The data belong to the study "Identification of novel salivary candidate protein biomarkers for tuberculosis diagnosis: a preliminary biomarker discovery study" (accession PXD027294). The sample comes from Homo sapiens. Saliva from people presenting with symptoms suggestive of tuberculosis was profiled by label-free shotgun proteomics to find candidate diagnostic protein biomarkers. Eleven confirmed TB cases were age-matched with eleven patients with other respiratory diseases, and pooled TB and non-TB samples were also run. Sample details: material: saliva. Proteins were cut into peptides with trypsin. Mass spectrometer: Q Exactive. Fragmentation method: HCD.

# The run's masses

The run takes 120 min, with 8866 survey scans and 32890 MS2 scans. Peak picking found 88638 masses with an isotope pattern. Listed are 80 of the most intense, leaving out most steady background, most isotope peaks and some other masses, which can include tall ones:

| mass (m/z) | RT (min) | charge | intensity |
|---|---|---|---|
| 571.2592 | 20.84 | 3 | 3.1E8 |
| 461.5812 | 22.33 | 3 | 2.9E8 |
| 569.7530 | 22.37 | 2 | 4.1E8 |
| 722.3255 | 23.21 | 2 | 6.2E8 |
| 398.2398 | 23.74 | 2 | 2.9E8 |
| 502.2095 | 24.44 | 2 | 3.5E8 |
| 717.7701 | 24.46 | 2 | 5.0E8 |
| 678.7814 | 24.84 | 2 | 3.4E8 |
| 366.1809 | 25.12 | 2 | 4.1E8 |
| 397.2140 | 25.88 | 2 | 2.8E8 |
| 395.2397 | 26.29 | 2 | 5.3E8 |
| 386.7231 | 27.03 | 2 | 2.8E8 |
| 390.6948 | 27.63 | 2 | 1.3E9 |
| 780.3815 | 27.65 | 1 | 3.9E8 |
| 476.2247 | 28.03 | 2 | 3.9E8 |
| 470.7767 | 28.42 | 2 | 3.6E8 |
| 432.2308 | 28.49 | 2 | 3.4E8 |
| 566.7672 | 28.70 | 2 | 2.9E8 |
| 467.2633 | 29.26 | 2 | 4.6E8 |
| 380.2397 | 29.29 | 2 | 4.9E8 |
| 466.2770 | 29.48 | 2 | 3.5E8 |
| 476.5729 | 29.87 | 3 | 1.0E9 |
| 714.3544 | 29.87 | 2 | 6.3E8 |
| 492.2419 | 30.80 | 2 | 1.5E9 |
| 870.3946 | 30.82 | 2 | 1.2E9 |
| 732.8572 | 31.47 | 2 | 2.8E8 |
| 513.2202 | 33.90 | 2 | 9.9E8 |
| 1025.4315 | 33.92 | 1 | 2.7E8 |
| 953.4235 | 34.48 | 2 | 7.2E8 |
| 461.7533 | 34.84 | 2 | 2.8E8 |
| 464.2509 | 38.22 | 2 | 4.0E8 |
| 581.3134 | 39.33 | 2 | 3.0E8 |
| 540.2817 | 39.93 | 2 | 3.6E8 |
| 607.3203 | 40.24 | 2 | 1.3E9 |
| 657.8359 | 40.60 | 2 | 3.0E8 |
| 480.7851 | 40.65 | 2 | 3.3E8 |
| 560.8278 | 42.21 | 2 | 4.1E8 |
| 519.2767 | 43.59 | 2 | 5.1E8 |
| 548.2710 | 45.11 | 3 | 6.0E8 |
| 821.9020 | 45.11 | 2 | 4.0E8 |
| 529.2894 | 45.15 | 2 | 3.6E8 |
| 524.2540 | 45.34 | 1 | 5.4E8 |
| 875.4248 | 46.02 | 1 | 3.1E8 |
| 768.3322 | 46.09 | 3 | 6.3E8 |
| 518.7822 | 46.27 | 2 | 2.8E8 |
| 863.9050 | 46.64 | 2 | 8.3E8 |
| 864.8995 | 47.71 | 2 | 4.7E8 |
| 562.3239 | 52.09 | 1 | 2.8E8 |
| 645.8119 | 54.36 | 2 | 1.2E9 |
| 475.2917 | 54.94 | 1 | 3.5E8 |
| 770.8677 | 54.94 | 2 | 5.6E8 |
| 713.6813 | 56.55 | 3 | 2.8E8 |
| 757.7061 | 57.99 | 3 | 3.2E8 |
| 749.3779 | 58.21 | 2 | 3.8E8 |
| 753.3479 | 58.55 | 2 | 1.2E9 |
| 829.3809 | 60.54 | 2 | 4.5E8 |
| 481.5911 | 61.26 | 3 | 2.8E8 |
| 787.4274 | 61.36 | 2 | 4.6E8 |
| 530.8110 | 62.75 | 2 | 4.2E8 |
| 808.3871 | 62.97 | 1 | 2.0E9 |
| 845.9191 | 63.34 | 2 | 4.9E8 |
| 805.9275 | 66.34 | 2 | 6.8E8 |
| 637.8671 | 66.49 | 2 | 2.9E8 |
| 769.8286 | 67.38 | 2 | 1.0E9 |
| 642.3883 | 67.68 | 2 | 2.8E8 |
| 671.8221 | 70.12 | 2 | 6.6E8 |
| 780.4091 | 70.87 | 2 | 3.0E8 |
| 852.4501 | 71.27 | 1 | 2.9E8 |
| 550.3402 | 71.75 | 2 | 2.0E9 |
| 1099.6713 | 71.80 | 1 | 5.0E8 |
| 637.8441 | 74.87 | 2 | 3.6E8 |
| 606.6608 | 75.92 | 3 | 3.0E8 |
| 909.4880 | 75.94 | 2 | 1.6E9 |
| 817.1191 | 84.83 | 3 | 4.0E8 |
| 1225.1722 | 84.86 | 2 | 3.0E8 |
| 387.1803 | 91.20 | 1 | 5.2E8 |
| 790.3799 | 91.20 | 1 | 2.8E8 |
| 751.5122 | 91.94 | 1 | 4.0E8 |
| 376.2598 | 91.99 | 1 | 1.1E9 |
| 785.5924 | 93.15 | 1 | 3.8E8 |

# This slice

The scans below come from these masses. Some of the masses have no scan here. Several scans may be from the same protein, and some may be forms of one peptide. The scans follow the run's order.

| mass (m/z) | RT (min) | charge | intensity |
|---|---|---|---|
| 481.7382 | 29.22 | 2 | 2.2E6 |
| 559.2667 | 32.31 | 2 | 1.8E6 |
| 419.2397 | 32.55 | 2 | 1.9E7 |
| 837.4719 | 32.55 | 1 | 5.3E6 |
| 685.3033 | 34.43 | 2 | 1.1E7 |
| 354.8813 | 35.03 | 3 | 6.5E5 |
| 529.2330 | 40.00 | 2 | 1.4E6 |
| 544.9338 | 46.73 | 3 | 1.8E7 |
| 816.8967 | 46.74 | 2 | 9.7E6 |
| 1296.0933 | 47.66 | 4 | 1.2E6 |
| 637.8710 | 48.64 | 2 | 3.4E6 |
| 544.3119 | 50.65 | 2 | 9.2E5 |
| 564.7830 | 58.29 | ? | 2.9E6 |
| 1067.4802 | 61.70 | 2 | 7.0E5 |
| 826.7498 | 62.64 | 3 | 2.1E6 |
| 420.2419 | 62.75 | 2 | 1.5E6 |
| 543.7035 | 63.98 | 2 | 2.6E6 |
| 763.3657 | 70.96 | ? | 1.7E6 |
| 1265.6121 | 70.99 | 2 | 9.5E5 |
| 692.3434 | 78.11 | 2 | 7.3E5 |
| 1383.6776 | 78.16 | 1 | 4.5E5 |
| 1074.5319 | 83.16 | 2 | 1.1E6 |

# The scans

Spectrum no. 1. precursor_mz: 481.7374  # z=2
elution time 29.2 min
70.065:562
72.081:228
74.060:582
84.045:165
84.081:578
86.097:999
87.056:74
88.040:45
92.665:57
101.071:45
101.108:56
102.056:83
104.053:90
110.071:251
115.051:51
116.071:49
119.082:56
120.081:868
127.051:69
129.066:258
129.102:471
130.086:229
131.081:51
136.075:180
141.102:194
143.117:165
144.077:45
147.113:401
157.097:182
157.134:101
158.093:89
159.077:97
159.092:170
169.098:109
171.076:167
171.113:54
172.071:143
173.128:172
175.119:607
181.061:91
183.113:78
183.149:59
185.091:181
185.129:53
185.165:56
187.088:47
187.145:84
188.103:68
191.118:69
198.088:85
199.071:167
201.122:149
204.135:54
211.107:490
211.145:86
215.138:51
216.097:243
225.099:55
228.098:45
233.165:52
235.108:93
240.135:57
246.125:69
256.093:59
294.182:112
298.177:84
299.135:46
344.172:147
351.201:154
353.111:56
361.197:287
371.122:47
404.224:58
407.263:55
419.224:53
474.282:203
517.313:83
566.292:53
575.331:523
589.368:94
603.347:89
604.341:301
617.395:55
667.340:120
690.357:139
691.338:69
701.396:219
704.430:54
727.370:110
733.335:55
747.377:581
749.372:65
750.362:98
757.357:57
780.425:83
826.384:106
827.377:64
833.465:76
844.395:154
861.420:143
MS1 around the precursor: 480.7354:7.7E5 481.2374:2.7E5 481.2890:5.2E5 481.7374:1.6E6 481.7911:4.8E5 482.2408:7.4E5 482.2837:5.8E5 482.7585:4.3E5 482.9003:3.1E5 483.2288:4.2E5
What each peak is: 175.119 y1 +R | 361.197 y2 +W | 474.282 y3 +L | 575.331 y4 +T | 690.357 y5 +D | 747.377 y6 +G | 861.420 y7 +N | 216.097 b2 +TN | 158.093 y1-17 | 344.172 y2-17 | 844.395 y7-17 | 198.088 b2-18 | 199.071 b2-17 | 256.093 b3-17 | 371.122 b4-17 | 74.060 a1 | 188.103 a2 | 86.097 imm(L/I) | 87.056 imm(N) | 88.040 imm(D) | 159.092 imm(W)
Proposed peptides:
1) TNGDTLWR (prob. 0.99)
Source protein: Polymeric immunoglobulin receptor (PIGR, P01833)

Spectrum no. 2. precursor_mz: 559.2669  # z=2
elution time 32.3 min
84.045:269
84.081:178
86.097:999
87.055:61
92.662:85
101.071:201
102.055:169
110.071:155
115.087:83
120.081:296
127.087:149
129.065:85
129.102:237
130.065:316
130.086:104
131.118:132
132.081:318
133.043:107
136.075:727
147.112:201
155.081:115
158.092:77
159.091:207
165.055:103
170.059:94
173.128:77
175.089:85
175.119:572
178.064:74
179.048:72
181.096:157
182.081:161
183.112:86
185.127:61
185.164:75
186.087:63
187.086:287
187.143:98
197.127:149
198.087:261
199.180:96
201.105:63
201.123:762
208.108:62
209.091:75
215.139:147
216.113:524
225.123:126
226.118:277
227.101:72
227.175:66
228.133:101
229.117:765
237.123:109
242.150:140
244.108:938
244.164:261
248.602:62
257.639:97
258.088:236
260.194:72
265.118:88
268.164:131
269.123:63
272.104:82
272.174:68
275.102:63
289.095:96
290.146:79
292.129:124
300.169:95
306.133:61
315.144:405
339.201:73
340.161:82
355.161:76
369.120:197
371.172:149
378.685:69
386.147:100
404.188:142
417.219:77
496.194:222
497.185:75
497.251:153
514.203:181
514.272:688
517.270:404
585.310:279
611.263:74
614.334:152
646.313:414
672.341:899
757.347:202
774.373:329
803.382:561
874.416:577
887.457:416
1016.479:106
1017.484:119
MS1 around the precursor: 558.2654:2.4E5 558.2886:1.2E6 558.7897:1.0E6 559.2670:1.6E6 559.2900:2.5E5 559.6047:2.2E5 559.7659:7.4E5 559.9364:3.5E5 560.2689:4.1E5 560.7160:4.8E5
What each peak is: 175.119 y1 +R | 417.219 y4 +GNA | 514.272 y5 +P | 257.639 y5^2+ | 585.310 y6 +A | 672.341 y7 +S | 803.382 y8 +M | 874.416 y9 +A | 244.108 b2 +GW | 315.144 b3 +A | 158.092 y1-17 | 497.251 y5-17 | 216.113 a2 | 226.118 internal APG | 269.123 internal PGN | 340.161 internal APGN | 87.055 imm(N) | 159.091 imm(W)
Proposed peptides:
1) GWAMSAPGNAR (prob. 0.99)
Source protein: Scavenger receptor cysteine-rich domain-containing protein DMBT1 (DMBT1, Q9UGM3)

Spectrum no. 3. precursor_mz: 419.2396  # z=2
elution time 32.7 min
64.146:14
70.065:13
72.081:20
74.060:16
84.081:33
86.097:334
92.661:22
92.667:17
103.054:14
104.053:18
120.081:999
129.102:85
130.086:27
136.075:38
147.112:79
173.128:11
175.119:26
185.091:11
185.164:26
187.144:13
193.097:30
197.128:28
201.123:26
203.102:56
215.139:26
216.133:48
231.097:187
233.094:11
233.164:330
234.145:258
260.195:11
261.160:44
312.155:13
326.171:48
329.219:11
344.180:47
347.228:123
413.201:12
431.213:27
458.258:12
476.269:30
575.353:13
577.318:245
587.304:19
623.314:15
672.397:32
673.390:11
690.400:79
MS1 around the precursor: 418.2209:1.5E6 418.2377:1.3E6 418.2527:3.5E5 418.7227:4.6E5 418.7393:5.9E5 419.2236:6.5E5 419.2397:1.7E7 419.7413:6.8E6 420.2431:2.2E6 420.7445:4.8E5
What each peak is: 147.112 y1 +K | 234.145 y2 +S | 347.228 y3 +I | 476.269 y4 +E | 577.318 y5 +T | 690.400 y6 +L | 261.160 b2 +FL | 129.102 y1-18 | 130.086 y1-17 | 216.133 y2-18 | 329.219 y3-18 | 458.258 y4-18 | 672.397 y6-18 | 233.164 a2 | 173.128 internal IS-28 | 187.144 internal LT-28 | 197.128 internal LT-18 | 201.123 internal IS | 203.102 internal TE-28 | 215.139 internal LT | 231.097 internal TE | 326.171 internal LTE-18 | 344.180 internal LTE | 431.213 internal TEIS | 74.060 imm(T) | 84.081 imm(K-17) | 86.097 imm(L/I) | 120.081 imm(F)
Proposed peptides:
1) FLTEISK (prob. 0.99)
Source protein: Serpin B13 (SERPINB13, Q9UIV8)

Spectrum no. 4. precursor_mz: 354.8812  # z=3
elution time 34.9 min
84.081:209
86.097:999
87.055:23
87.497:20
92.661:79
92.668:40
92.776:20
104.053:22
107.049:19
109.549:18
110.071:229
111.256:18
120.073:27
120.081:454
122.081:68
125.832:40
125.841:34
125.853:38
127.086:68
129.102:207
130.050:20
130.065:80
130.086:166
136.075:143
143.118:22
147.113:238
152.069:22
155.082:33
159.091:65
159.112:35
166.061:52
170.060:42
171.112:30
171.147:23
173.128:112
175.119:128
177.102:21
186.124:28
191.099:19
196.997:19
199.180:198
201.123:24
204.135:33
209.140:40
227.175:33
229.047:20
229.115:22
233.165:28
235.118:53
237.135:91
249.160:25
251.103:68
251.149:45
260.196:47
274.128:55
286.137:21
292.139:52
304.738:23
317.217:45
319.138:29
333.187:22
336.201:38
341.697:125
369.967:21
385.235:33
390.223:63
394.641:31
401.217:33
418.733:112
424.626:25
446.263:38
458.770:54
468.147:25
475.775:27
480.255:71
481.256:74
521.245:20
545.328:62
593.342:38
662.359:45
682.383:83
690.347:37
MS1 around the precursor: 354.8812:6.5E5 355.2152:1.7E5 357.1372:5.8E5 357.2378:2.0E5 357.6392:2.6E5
What each peak is: 147.113 y1 +K | 260.196 y2 +L | 317.217 y3 +G | 159.112 y3^2+ | 446.263 y4 +E | 545.328 y5 +V | 682.383 y6 +H | 341.697 y6^2+ | 390.223 y7^2+ +P | 418.733 y8^2+ +G | 227.175 b2 +LL | 458.770 b9^2+ | 129.102 y1-18 | 130.086 y1-17 | 333.187 y6-17^2+ | 199.180 a2 | 127.086 internal GP-28 | 143.118 internal LG-28 | 155.082 internal GP | 171.112 internal LG | 209.140 internal HV-28 | 235.118 internal PH | 237.135 internal HV | 286.137 internal VEG | 292.139 internal GPH | 84.081 imm(K-17) | 86.097 imm(L/I) | 110.071 imm(H)
Proposed peptides:
1) LLGPHVEGLK (prob. 0.99)
Source protein: Mesothelin (MSLN, Q13421)

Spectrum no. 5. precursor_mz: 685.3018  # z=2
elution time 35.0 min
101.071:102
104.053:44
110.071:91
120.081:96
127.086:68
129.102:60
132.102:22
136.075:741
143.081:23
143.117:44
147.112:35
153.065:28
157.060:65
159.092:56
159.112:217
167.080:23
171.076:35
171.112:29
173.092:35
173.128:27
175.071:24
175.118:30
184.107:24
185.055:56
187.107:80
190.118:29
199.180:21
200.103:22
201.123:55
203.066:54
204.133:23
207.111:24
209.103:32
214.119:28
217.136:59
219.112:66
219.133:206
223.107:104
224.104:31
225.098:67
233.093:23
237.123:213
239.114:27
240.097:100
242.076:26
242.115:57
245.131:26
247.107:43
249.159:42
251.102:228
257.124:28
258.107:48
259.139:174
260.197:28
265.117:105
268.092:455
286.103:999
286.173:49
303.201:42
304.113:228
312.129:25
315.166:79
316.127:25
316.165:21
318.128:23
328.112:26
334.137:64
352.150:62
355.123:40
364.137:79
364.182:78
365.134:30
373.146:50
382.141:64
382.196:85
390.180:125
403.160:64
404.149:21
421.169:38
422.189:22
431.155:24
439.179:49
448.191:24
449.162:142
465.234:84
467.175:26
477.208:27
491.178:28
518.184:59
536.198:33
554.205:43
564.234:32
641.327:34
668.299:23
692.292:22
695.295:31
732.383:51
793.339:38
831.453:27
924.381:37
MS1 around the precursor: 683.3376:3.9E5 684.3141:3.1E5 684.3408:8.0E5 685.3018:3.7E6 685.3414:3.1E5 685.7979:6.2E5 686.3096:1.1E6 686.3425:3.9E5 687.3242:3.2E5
What each peak is: 477.208 y4 | 564.234 y5 +S | 692.292 y6 +Q | 793.339 y7 +T | 924.381 y8 +M | 187.107 b2 +SV | 315.166 b3 +Q | 159.112 a2 | 101.071 imm(Q) | 104.053 imm(M) | 110.071 imm(H) | 120.081 imm(F)
Proposed peptides:
1) SVQMMTQSHSFS (prob. 0.65)
Source protein: Serpin B13 (SERPINB13, Q9UIV8), if the peptide is right

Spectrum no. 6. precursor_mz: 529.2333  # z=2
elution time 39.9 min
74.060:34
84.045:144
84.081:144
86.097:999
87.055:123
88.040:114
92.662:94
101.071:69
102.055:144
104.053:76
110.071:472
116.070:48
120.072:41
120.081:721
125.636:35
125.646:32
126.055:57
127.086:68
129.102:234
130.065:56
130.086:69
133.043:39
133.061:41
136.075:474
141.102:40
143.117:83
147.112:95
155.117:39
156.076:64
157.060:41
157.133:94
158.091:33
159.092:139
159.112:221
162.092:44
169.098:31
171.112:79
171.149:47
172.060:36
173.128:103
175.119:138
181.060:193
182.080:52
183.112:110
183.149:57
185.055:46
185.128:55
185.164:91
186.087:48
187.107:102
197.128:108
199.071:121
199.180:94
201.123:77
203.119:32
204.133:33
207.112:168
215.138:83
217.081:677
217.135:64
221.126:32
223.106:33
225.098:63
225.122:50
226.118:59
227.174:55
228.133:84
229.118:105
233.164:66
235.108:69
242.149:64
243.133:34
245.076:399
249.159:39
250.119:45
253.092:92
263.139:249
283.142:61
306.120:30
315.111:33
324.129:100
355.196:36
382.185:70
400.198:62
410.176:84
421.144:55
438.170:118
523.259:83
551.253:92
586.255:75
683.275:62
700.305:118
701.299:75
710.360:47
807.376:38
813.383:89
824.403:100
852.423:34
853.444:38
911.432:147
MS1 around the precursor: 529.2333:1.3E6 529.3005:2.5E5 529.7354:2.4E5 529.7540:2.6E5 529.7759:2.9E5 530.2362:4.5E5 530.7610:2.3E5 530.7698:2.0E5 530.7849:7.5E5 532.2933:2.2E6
What each peak is: 263.139 y2 +PF | 400.198 y3 +H | 586.255 y5 +AD | 700.305 y6 +N | 813.383 y7 +L | 245.076 b2 +DE | 382.185 y3-18 | 683.275 y6-17 | 88.040 a1 | 217.081 a2 | 324.129 internal ADH | 438.170 internal NADH | 84.045 imm(E-18) | 86.097 imm(L/I) | 87.055 imm(N) | 102.055 imm(E) | 110.071 imm(H) | 120.081 imm(F)
Proposed peptides:
1) DELNADHPF (prob. 0.65)
Source protein: Serpin B5 (SERPINB5, P36952), if the peptide is right

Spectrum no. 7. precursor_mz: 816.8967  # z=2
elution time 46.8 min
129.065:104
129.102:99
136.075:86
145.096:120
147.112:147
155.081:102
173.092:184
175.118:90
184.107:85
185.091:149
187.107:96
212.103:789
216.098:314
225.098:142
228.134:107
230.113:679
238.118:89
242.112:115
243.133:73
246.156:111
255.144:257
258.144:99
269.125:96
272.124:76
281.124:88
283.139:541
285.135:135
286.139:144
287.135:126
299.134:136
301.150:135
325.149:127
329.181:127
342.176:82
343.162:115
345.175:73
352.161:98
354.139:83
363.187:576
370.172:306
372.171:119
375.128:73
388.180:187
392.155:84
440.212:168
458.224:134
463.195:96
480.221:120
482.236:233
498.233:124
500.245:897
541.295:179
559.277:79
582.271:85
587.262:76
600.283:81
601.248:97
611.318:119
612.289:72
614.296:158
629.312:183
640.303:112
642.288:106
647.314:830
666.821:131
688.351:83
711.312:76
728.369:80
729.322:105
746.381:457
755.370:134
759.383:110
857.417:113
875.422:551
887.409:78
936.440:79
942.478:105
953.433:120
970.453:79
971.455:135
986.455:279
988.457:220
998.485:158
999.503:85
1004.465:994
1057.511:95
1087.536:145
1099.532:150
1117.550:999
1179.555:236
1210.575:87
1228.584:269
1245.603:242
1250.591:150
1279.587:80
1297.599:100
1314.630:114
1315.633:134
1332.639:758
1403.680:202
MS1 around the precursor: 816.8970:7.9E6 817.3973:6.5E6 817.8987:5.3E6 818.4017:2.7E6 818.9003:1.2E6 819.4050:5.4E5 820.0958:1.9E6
What each peak is: 147.112 y1 +K | 363.187 y3 +SE | 500.245 y4 +H | 647.314 y5 +F | 746.381 y6 +V | 875.422 y7 +E | 1004.465 y8 +E | 1117.550 y9 +L | 559.277 y9^2+ | 1245.603 y10 +Q | 1332.639 y11 +S | 666.821 y11^2+ | 1403.680 y12 +A | 129.065 b2 +GA | 230.113 b3 +T | 301.150 b4 +A | 388.180 b5 +S | 887.409 b9 | 129.102 y1-18 | 258.144 y2-18 | 345.175 y3-18 | 482.236 y4-18 | 728.369 y6-18 | 857.417 y7-18 | 986.455 y8-18 | 1099.532 y9-18 | 1228.584 y10-17 | 614.296 y10-18^2+ | 1314.630 y11-18 | 212.103 b3-18 | 283.139 b4-18 | 370.172 b5-18 | 498.233 b6-18 | 611.318 b7-18 | 612.289 b7-17 | 145.096 internal AT-28 | 155.081 internal AT-18 | 173.092 internal AT | 216.098 internal SQ | 225.098 internal HS | 243.133 internal LE | 269.125 internal ASQ-18 | 285.135 internal FH | 287.135 internal ASQ | 329.181 internal SQL | 354.139 internal HSE | 458.224 internal SQLE | 1315.633 y11-18 isotope
Proposed peptides:
1) GATASQLEEVFHSEK (prob. 0.99)
Source protein: Serpin B13 (SERPINB13, Q9UIV8)
Apparently also in the isolation window: LGDVYVNDAFGTAHR [z=2] - 175.118 y1 | 286.139 b3 | 688.351 y6 | 759.383 y7 | 988.457 y9 | 1250.591 y11

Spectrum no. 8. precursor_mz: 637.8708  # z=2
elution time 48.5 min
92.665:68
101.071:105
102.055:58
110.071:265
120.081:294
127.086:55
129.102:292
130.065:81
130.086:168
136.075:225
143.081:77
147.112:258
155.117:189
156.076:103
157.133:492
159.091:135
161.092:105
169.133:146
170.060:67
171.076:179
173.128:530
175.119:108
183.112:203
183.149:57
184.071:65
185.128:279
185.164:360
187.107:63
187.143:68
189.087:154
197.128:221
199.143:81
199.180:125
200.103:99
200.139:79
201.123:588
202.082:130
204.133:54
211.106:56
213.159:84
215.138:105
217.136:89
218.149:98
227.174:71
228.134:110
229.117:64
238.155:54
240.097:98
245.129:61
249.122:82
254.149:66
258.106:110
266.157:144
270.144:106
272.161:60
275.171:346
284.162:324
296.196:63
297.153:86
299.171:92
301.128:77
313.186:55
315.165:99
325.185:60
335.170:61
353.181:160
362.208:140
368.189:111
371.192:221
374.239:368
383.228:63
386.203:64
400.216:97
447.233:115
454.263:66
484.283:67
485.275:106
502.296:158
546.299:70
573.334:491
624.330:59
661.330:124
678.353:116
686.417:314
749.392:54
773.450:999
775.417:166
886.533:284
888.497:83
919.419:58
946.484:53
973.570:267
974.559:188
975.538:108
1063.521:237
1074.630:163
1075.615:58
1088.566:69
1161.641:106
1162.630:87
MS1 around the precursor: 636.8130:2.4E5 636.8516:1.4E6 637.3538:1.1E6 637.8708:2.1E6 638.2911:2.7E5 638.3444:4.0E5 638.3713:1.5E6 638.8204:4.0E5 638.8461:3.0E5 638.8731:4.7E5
What each peak is: 147.112 y1 +K | 218.149 y2 +A | 275.171 y3 +G | 374.239 y4 +V | 573.334 y6 +AQ | 686.417 y7 +L | 886.533 y9 +LS | 973.570 y10 +S | 1161.641 y12 +ST | 201.123 b2 +LS | 129.102 y1-18 | 130.086 y1-17 | 200.139 y2-18 | 485.275 y5-17 | 183.112 b2-18 | 284.162 b3-18 | 371.192 b4-18 | 173.128 a2 | 228.134 internal VGA | 254.149 internal SLA-18 | 272.161 internal SLA | 299.171 internal AQV | 313.186 internal LAQ | 400.216 internal SLAQ | 101.071 imm(Q)
Proposed peptides:
1) LSTSLSLAQVGAK (prob. 0.99)
Source protein: Serpin B5 (SERPINB5, P36952)

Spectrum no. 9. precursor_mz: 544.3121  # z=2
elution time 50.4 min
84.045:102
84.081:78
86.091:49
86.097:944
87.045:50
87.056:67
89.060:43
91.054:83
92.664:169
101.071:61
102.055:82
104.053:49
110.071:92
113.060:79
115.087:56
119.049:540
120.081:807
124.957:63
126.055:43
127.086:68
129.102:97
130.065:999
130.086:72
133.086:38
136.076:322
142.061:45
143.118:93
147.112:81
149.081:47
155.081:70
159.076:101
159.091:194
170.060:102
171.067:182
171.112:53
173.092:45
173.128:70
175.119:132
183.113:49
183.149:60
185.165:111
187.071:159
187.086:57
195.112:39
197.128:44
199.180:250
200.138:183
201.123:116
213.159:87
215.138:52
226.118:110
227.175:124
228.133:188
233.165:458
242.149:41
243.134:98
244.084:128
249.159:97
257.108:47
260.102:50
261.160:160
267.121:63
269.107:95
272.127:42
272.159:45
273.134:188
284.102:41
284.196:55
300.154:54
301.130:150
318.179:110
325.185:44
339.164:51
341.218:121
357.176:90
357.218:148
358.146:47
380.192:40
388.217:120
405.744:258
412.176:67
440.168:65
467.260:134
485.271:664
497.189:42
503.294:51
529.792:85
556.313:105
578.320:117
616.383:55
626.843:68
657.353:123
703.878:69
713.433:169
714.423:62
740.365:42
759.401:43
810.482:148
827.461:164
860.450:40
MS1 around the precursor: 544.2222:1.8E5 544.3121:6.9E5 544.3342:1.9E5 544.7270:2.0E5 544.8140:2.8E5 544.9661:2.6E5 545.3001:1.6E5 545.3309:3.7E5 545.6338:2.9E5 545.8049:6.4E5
What each peak is: 147.112 y1 +K | 388.217 y4 +PGS | 485.271 y5 +P | 556.313 y6 +A | 657.353 y7 +T | 827.461 y9 +GL | 261.160 b2 +FL | 318.179 b3 +G | 129.102 y1-18 | 130.086 y1-17 | 467.260 y5-18 | 233.165 a2 | 272.159 internal GLT | 284.196 internal LGL | 339.164 internal PPGS | 84.081 imm(K-17) | 86.097 imm(L/I) | 120.081 imm(F)
Proposed peptides:
1) FLGLTAPPGSK (prob. 0.99)
Source protein: Adapter SH3BGRL (SH3BGRL, O75368)

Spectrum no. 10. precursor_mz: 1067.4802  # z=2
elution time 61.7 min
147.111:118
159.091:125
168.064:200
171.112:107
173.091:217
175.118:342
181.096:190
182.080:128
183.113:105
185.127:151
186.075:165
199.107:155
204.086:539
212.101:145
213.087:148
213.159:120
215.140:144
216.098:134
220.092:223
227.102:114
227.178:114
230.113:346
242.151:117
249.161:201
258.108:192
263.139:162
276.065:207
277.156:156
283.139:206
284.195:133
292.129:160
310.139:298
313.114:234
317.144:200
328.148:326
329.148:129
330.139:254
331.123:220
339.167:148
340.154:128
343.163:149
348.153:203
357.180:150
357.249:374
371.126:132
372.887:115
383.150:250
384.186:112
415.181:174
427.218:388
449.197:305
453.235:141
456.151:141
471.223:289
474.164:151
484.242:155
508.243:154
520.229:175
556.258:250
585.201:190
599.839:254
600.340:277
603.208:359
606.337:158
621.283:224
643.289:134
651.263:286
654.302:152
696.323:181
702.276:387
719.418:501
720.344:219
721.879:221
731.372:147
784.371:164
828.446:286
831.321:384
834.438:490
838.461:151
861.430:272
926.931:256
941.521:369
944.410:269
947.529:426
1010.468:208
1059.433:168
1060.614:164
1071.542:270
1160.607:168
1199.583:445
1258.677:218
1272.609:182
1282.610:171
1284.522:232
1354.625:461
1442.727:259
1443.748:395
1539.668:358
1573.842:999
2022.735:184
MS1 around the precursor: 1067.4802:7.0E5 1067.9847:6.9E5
What each peak is: 220.092 y2 +SN | 348.153 y3 +Q | 449.197 y4 +T | 520.229 y5 +A | 621.283 y6 +T | 720.344 y7 +V | 276.065 b2 +C(+57.02)D | 474.164 b4 +PT | 603.208 b5 +E | 702.276 b6 +V | 831.321 b7 +E | 944.410 b8 +L | 1059.433 b9 +D | 330.139 y3-18 | 331.123 y3-17 | 456.151 b4-18 | 585.201 b5-18 | 1284.522 b11-17
Proposed peptides:
1) C(+57.02)DPTEVELDNQIVTATQSN (prob. 0.99)
Source protein: Immunoglobulin J chain (JCHAIN, P01591)

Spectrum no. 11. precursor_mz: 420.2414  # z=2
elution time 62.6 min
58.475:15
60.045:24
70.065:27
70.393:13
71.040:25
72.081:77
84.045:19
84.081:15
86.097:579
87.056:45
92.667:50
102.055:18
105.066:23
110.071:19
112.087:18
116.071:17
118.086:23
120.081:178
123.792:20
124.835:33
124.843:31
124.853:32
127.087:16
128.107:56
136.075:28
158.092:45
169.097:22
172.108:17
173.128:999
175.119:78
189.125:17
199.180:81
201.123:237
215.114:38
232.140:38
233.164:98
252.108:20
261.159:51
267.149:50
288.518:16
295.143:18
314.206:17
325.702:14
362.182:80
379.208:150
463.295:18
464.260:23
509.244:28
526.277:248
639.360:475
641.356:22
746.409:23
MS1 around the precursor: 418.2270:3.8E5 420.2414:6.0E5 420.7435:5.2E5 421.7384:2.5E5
What each peak is: 175.119 y1 +R | 232.140 y2 +G | 379.208 y3 +F | 526.277 y4 +F | 639.360 y5 +L | 201.123 b2 +SI | 314.206 b3 +L | 158.092 y1-17 | 215.114 y2-17 | 362.182 y3-17 | 60.045 a1 | 173.128 a2 | 233.164 internal LF-28 | 261.159 internal LF | 267.149 internal FF-28 | 295.143 internal FF | 86.097 imm(L/I) | 112.087 imm(R-17) | 120.081 imm(F)
Proposed peptides:
1) SILFFGR (prob. 0.98)
Source protein: Serpin B13 (SERPINB13, Q9UIV8)

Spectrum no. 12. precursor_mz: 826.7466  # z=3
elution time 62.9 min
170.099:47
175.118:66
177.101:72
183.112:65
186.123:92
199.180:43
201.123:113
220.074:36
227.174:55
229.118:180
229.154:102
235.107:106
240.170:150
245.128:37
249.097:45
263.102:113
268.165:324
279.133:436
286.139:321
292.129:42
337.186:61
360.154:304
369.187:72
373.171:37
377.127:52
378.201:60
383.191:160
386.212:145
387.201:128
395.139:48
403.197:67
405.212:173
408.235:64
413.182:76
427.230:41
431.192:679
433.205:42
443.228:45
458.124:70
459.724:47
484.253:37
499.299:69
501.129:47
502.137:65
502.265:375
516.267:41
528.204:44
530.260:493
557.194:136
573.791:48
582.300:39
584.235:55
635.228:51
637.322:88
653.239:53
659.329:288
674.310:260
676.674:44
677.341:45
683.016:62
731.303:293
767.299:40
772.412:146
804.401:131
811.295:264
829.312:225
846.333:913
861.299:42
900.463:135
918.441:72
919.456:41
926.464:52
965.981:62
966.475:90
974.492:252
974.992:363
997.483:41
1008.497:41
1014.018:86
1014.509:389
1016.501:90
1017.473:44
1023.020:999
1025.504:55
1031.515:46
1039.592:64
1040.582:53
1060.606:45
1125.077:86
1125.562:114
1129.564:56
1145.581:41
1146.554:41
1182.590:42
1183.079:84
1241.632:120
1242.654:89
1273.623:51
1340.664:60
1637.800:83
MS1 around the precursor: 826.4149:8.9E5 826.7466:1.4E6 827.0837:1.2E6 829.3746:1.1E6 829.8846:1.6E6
What each peak is: 175.118 y1 +R | 386.212 y3 +PN | 499.299 y4 +L | 659.329 y5 +C(+57.02) | 772.412 y6 +I | 900.463 y7 +Q | 1014.509 y8 +N | 1241.632 y10 +NL | 1637.800 y14 | 974.492 y17^2+ +PGR | 1023.020 y18^2+ +P | 1125.077 y20^2+ +GF | 1182.590 y21^2+ +D | 229.118 b2 +LD | 286.139 b3 +G | 433.205 b4 +F | 530.260 b5 +P | 369.187 y3-17 | 378.201 y6-17^2+ | 997.483 y8-17 | 965.981 y17-17^2+ | 1014.018 y18-18^2+ | 201.123 a2 | 405.212 a4 | 502.265 a5 | 408.235 internal PPGR | 966.475 y17-17^2+ isotope | 974.992 y17^2+ isotope
Proposed peptides:
1) LDGFPPGRPSPDNLNQIC(+57.02)LPNR at M+1 (prob. 0.70)
2) LDGFPPGR(+0.98)PSPDNLNQIC(+57.02)LPNR (prob. 0.05)
Source protein: Extracellular matrix protein 1 (ECM1, Q16610), if the peptide is right

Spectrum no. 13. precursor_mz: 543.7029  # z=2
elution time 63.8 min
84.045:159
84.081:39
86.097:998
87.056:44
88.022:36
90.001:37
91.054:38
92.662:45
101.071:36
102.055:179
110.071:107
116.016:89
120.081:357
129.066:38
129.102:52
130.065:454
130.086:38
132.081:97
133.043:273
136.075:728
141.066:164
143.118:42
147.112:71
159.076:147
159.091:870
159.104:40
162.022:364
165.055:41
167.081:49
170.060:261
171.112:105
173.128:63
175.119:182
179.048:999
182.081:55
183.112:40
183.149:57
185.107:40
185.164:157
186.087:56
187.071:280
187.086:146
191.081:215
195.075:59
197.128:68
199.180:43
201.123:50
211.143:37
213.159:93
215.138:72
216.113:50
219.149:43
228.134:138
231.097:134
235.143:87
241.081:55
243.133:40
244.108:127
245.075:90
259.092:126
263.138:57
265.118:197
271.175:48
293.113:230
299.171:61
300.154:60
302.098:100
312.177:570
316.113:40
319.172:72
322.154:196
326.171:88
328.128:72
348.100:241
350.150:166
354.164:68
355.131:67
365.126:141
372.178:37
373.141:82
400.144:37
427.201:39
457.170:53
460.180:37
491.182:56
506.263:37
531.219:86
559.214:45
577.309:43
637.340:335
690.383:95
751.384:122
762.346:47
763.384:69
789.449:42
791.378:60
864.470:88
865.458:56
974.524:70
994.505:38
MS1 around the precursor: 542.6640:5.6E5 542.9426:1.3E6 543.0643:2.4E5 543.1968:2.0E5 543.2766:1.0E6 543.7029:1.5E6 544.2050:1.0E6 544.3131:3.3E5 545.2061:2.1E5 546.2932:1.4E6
What each peak is: 179.048 y1 +C(+57.02) | 365.126 y2 +W | 187.071 b2 +AD | 316.113 b3 +E | 559.214 b5 +GW | 159.076 a2 | 531.219 a5 | 302.098 internal DEG | 84.045 imm(E-18) | 102.055 imm(E) | 133.043 imm(C(cam)) | 136.075 imm(Y) | 159.091 imm(W)
Proposed peptides:
1) ADEGWYWC(+57.02) (prob. 0.80)
Source protein: Polymeric immunoglobulin receptor (PIGR, P01833), if the peptide is right

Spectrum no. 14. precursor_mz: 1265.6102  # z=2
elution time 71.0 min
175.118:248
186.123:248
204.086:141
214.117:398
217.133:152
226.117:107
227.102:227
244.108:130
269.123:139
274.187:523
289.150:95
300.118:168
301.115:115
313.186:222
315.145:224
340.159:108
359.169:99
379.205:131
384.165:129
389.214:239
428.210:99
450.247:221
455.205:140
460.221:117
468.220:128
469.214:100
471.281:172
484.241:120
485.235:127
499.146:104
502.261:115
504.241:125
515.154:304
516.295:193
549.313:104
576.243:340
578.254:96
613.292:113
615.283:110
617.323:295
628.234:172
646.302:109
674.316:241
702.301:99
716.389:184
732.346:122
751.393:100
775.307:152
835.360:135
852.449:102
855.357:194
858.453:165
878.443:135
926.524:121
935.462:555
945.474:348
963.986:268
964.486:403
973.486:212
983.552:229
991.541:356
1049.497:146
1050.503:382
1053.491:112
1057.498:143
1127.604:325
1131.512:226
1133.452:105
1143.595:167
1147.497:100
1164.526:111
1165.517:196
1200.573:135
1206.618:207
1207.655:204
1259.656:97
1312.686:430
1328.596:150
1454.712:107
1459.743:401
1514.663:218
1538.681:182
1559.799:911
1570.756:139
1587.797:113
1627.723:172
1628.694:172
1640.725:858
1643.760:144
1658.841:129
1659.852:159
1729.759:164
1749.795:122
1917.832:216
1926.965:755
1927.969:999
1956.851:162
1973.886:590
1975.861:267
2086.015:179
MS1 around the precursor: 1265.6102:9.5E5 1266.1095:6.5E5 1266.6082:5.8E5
What each peak is: 175.118 y1 +R | 274.187 y2 +V | 389.214 y3 +D | 504.241 y4 +D | 617.323 y5 +L | 716.389 y6 +V | 926.524 y8 +PI | 983.552 y9 +G | 1127.604 y11 +GS | 1312.686 y13 +GQ | 1459.743 y14 +F | 1587.797 y15 +Q | 1658.841 y16 +A | 1926.965 y19 +PGN | 963.986 y19^2+ | 244.108 b2 +GW | 315.145 b3 +A | 878.443 y17-17^2+ | 226.117 internal APG | 269.123 internal PGN | 340.159 internal APGN | 468.220 internal PGNAQ | 615.283 internal PGNAQF | 964.486 y19^2+ isotope | 1659.852 y16 isotope | 1927.969 y19 isotope
Proposed peptides:
1) GWAMSAPGNAQFGQGSGPIVLDDVR (prob. 0.99)
Source protein: Scavenger receptor cysteine-rich domain-containing protein DMBT1 (DMBT1, Q9UGM3)

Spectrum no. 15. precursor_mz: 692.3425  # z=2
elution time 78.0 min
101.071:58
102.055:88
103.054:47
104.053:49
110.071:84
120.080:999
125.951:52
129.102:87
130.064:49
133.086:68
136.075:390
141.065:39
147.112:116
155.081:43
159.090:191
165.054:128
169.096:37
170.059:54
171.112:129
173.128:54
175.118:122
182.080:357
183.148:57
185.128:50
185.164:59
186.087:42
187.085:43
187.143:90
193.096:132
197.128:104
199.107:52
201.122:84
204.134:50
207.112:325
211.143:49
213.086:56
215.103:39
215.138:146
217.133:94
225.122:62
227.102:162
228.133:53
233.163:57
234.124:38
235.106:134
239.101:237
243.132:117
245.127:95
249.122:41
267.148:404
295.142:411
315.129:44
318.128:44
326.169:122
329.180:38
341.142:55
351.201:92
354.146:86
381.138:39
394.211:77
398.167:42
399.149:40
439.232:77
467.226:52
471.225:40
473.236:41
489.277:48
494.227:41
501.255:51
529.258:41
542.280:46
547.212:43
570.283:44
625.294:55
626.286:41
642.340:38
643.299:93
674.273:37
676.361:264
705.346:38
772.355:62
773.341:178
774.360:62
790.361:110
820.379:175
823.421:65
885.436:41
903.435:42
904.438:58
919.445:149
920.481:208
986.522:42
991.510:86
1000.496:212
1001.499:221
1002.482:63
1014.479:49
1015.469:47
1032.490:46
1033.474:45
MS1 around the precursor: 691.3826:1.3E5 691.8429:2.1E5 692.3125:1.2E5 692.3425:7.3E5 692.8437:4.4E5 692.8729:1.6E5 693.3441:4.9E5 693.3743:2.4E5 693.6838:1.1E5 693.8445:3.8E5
What each peak is: 182.080 y1 +Y | 239.101 y2 +G | 186.087 b2 +QG | 315.129 b3 +E | 529.258 b5 +TL | 643.299 b6 +N | 790.361 b7 +F | 1032.490 b9 +LE | 398.167 b4-18 | 399.149 b4-17 | 625.294 b6-18 | 772.355 b7-18 | 773.341 b7-17 | 885.436 b8-18 | 1014.479 b9-18 | 1015.469 b9-17 | 101.071 a1 | 329.180 internal TLN | 102.055 imm(E) | 120.080 imm(F) | 136.075 imm(Y)
Proposed peptides:
1) QGETLNFLEIGY (prob. 0.99)
Source protein: Extracellular matrix protein 1 (ECM1, Q16610)

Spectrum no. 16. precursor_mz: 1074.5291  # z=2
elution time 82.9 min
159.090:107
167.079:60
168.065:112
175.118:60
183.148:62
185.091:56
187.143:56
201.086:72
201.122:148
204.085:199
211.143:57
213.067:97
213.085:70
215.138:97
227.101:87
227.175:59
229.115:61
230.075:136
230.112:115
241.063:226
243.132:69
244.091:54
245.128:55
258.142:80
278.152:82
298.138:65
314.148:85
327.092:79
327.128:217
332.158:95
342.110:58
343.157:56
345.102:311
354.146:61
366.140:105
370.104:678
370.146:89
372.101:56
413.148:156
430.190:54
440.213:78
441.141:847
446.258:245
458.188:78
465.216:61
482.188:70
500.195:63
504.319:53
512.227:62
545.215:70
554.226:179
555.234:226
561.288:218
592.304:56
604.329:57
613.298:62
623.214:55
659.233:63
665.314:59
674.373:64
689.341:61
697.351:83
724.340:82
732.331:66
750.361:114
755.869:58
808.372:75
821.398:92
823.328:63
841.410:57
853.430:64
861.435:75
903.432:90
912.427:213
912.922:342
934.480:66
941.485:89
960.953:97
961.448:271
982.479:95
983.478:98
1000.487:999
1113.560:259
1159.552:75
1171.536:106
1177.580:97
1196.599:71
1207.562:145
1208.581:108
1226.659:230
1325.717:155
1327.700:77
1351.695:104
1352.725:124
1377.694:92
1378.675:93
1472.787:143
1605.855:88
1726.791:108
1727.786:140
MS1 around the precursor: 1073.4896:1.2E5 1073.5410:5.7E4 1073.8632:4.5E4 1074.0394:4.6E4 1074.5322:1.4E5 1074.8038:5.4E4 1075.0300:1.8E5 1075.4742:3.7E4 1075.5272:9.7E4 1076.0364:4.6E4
What each peak is: 446.258 y4 | 561.288 y5 +D | 674.373 y6 +I | 903.432 y8 +ND | 1000.487 y9 +P | 1113.560 y10 +L | 1226.659 y11 +L | 1325.717 y12 +V | 1472.787 y13 +F | 230.075 b2 +NN(+0.98) | 345.102 b3 +D | 458.188 b4 +L | 545.215 b5 +S | 823.328 b7 +MF | 258.142 y2-18 | 982.479 y9-18 | 983.478 y9-17 | 327.092 b3-18 | 659.233 b6-17 | 430.190 a4 | 327.128 internal PND | 343.157 internal NDI | 440.213 internal LPND | 465.216 internal SMFV | 555.234 internal PNDID
Proposed peptides:
1) NN(+0.98)DLSMFVLLPNDIDGLEK (prob. 0.65)
2) N(+0.98)NDLSMFVLLPNDIDGLEK (prob. 0.35)
Source protein: Serpin B13 (SERPINB13, Q9UIV8)

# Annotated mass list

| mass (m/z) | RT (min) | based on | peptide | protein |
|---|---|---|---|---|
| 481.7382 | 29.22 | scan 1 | TNGDTLWR | PIGR |
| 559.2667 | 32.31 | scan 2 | GWAMSAPGNAR | DMBT1 |
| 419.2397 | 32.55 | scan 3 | FLTEISK | SERPINB13 |
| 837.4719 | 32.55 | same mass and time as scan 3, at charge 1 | FLTEISK | SERPINB13 |
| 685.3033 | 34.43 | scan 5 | SVQMMTQSHSFS (uncertain) | SERPINB13, if the peptide is right |
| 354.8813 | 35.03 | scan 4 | LLGPHVEGLK | MSLN |
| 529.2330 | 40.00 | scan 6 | DELNADHPF (uncertain) | SERPINB5, if the peptide is right |
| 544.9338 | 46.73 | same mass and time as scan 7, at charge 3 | GATASQLEEVFHSEK | SERPINB13 |
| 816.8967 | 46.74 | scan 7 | GATASQLEEVFHSEK | SERPINB13 |
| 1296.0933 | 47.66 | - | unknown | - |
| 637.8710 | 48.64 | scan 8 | LSTSLSLAQVGAK | SERPINB5 |
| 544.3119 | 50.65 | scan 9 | FLGLTAPPGSK | SH3BGRL |
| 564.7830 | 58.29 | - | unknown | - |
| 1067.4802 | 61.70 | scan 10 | C(+57.02)DPTEVELDNQIVTATQSN | JCHAIN |
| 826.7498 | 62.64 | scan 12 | LDGFPPGRPSPDNLNQIC(+57.02)LPNR at M+1 (uncertain) | ECM1, if the peptide is right |
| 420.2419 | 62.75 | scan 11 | SILFFGR | SERPINB13 |
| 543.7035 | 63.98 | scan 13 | ADEGWYWC(+57.02) (uncertain) | PIGR, if the peptide is right |
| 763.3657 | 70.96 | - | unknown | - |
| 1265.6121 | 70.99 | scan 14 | GWAMSAPGNAQFGQGSGPIVLDDVR | DMBT1 |
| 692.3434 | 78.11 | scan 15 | QGETLNFLEIGY | ECM1 |
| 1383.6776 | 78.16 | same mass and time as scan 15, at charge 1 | QGETLNFLEIGY | ECM1 |
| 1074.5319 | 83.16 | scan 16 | NN(+0.98)DLSMFVLLPNDIDGLEK (site uncertain) | SERPINB13 |

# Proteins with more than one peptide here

- Scans 2 and 14: 2 peptides of Scavenger receptor cysteine-rich domain-containing protein DMBT1 (DMBT1, Q9UGM3). These scans cover residues 278-302 and 1037-1047 of its 2413 residues.
- Scans 3, 7, 11 and 16: 4 peptides of Serpin B13 (SERPINB13, Q9UIV8). These scans cover residues 47-61, 89-95, 239-257 and 381-387 of its 391 residues. Scan 5 may belong here too.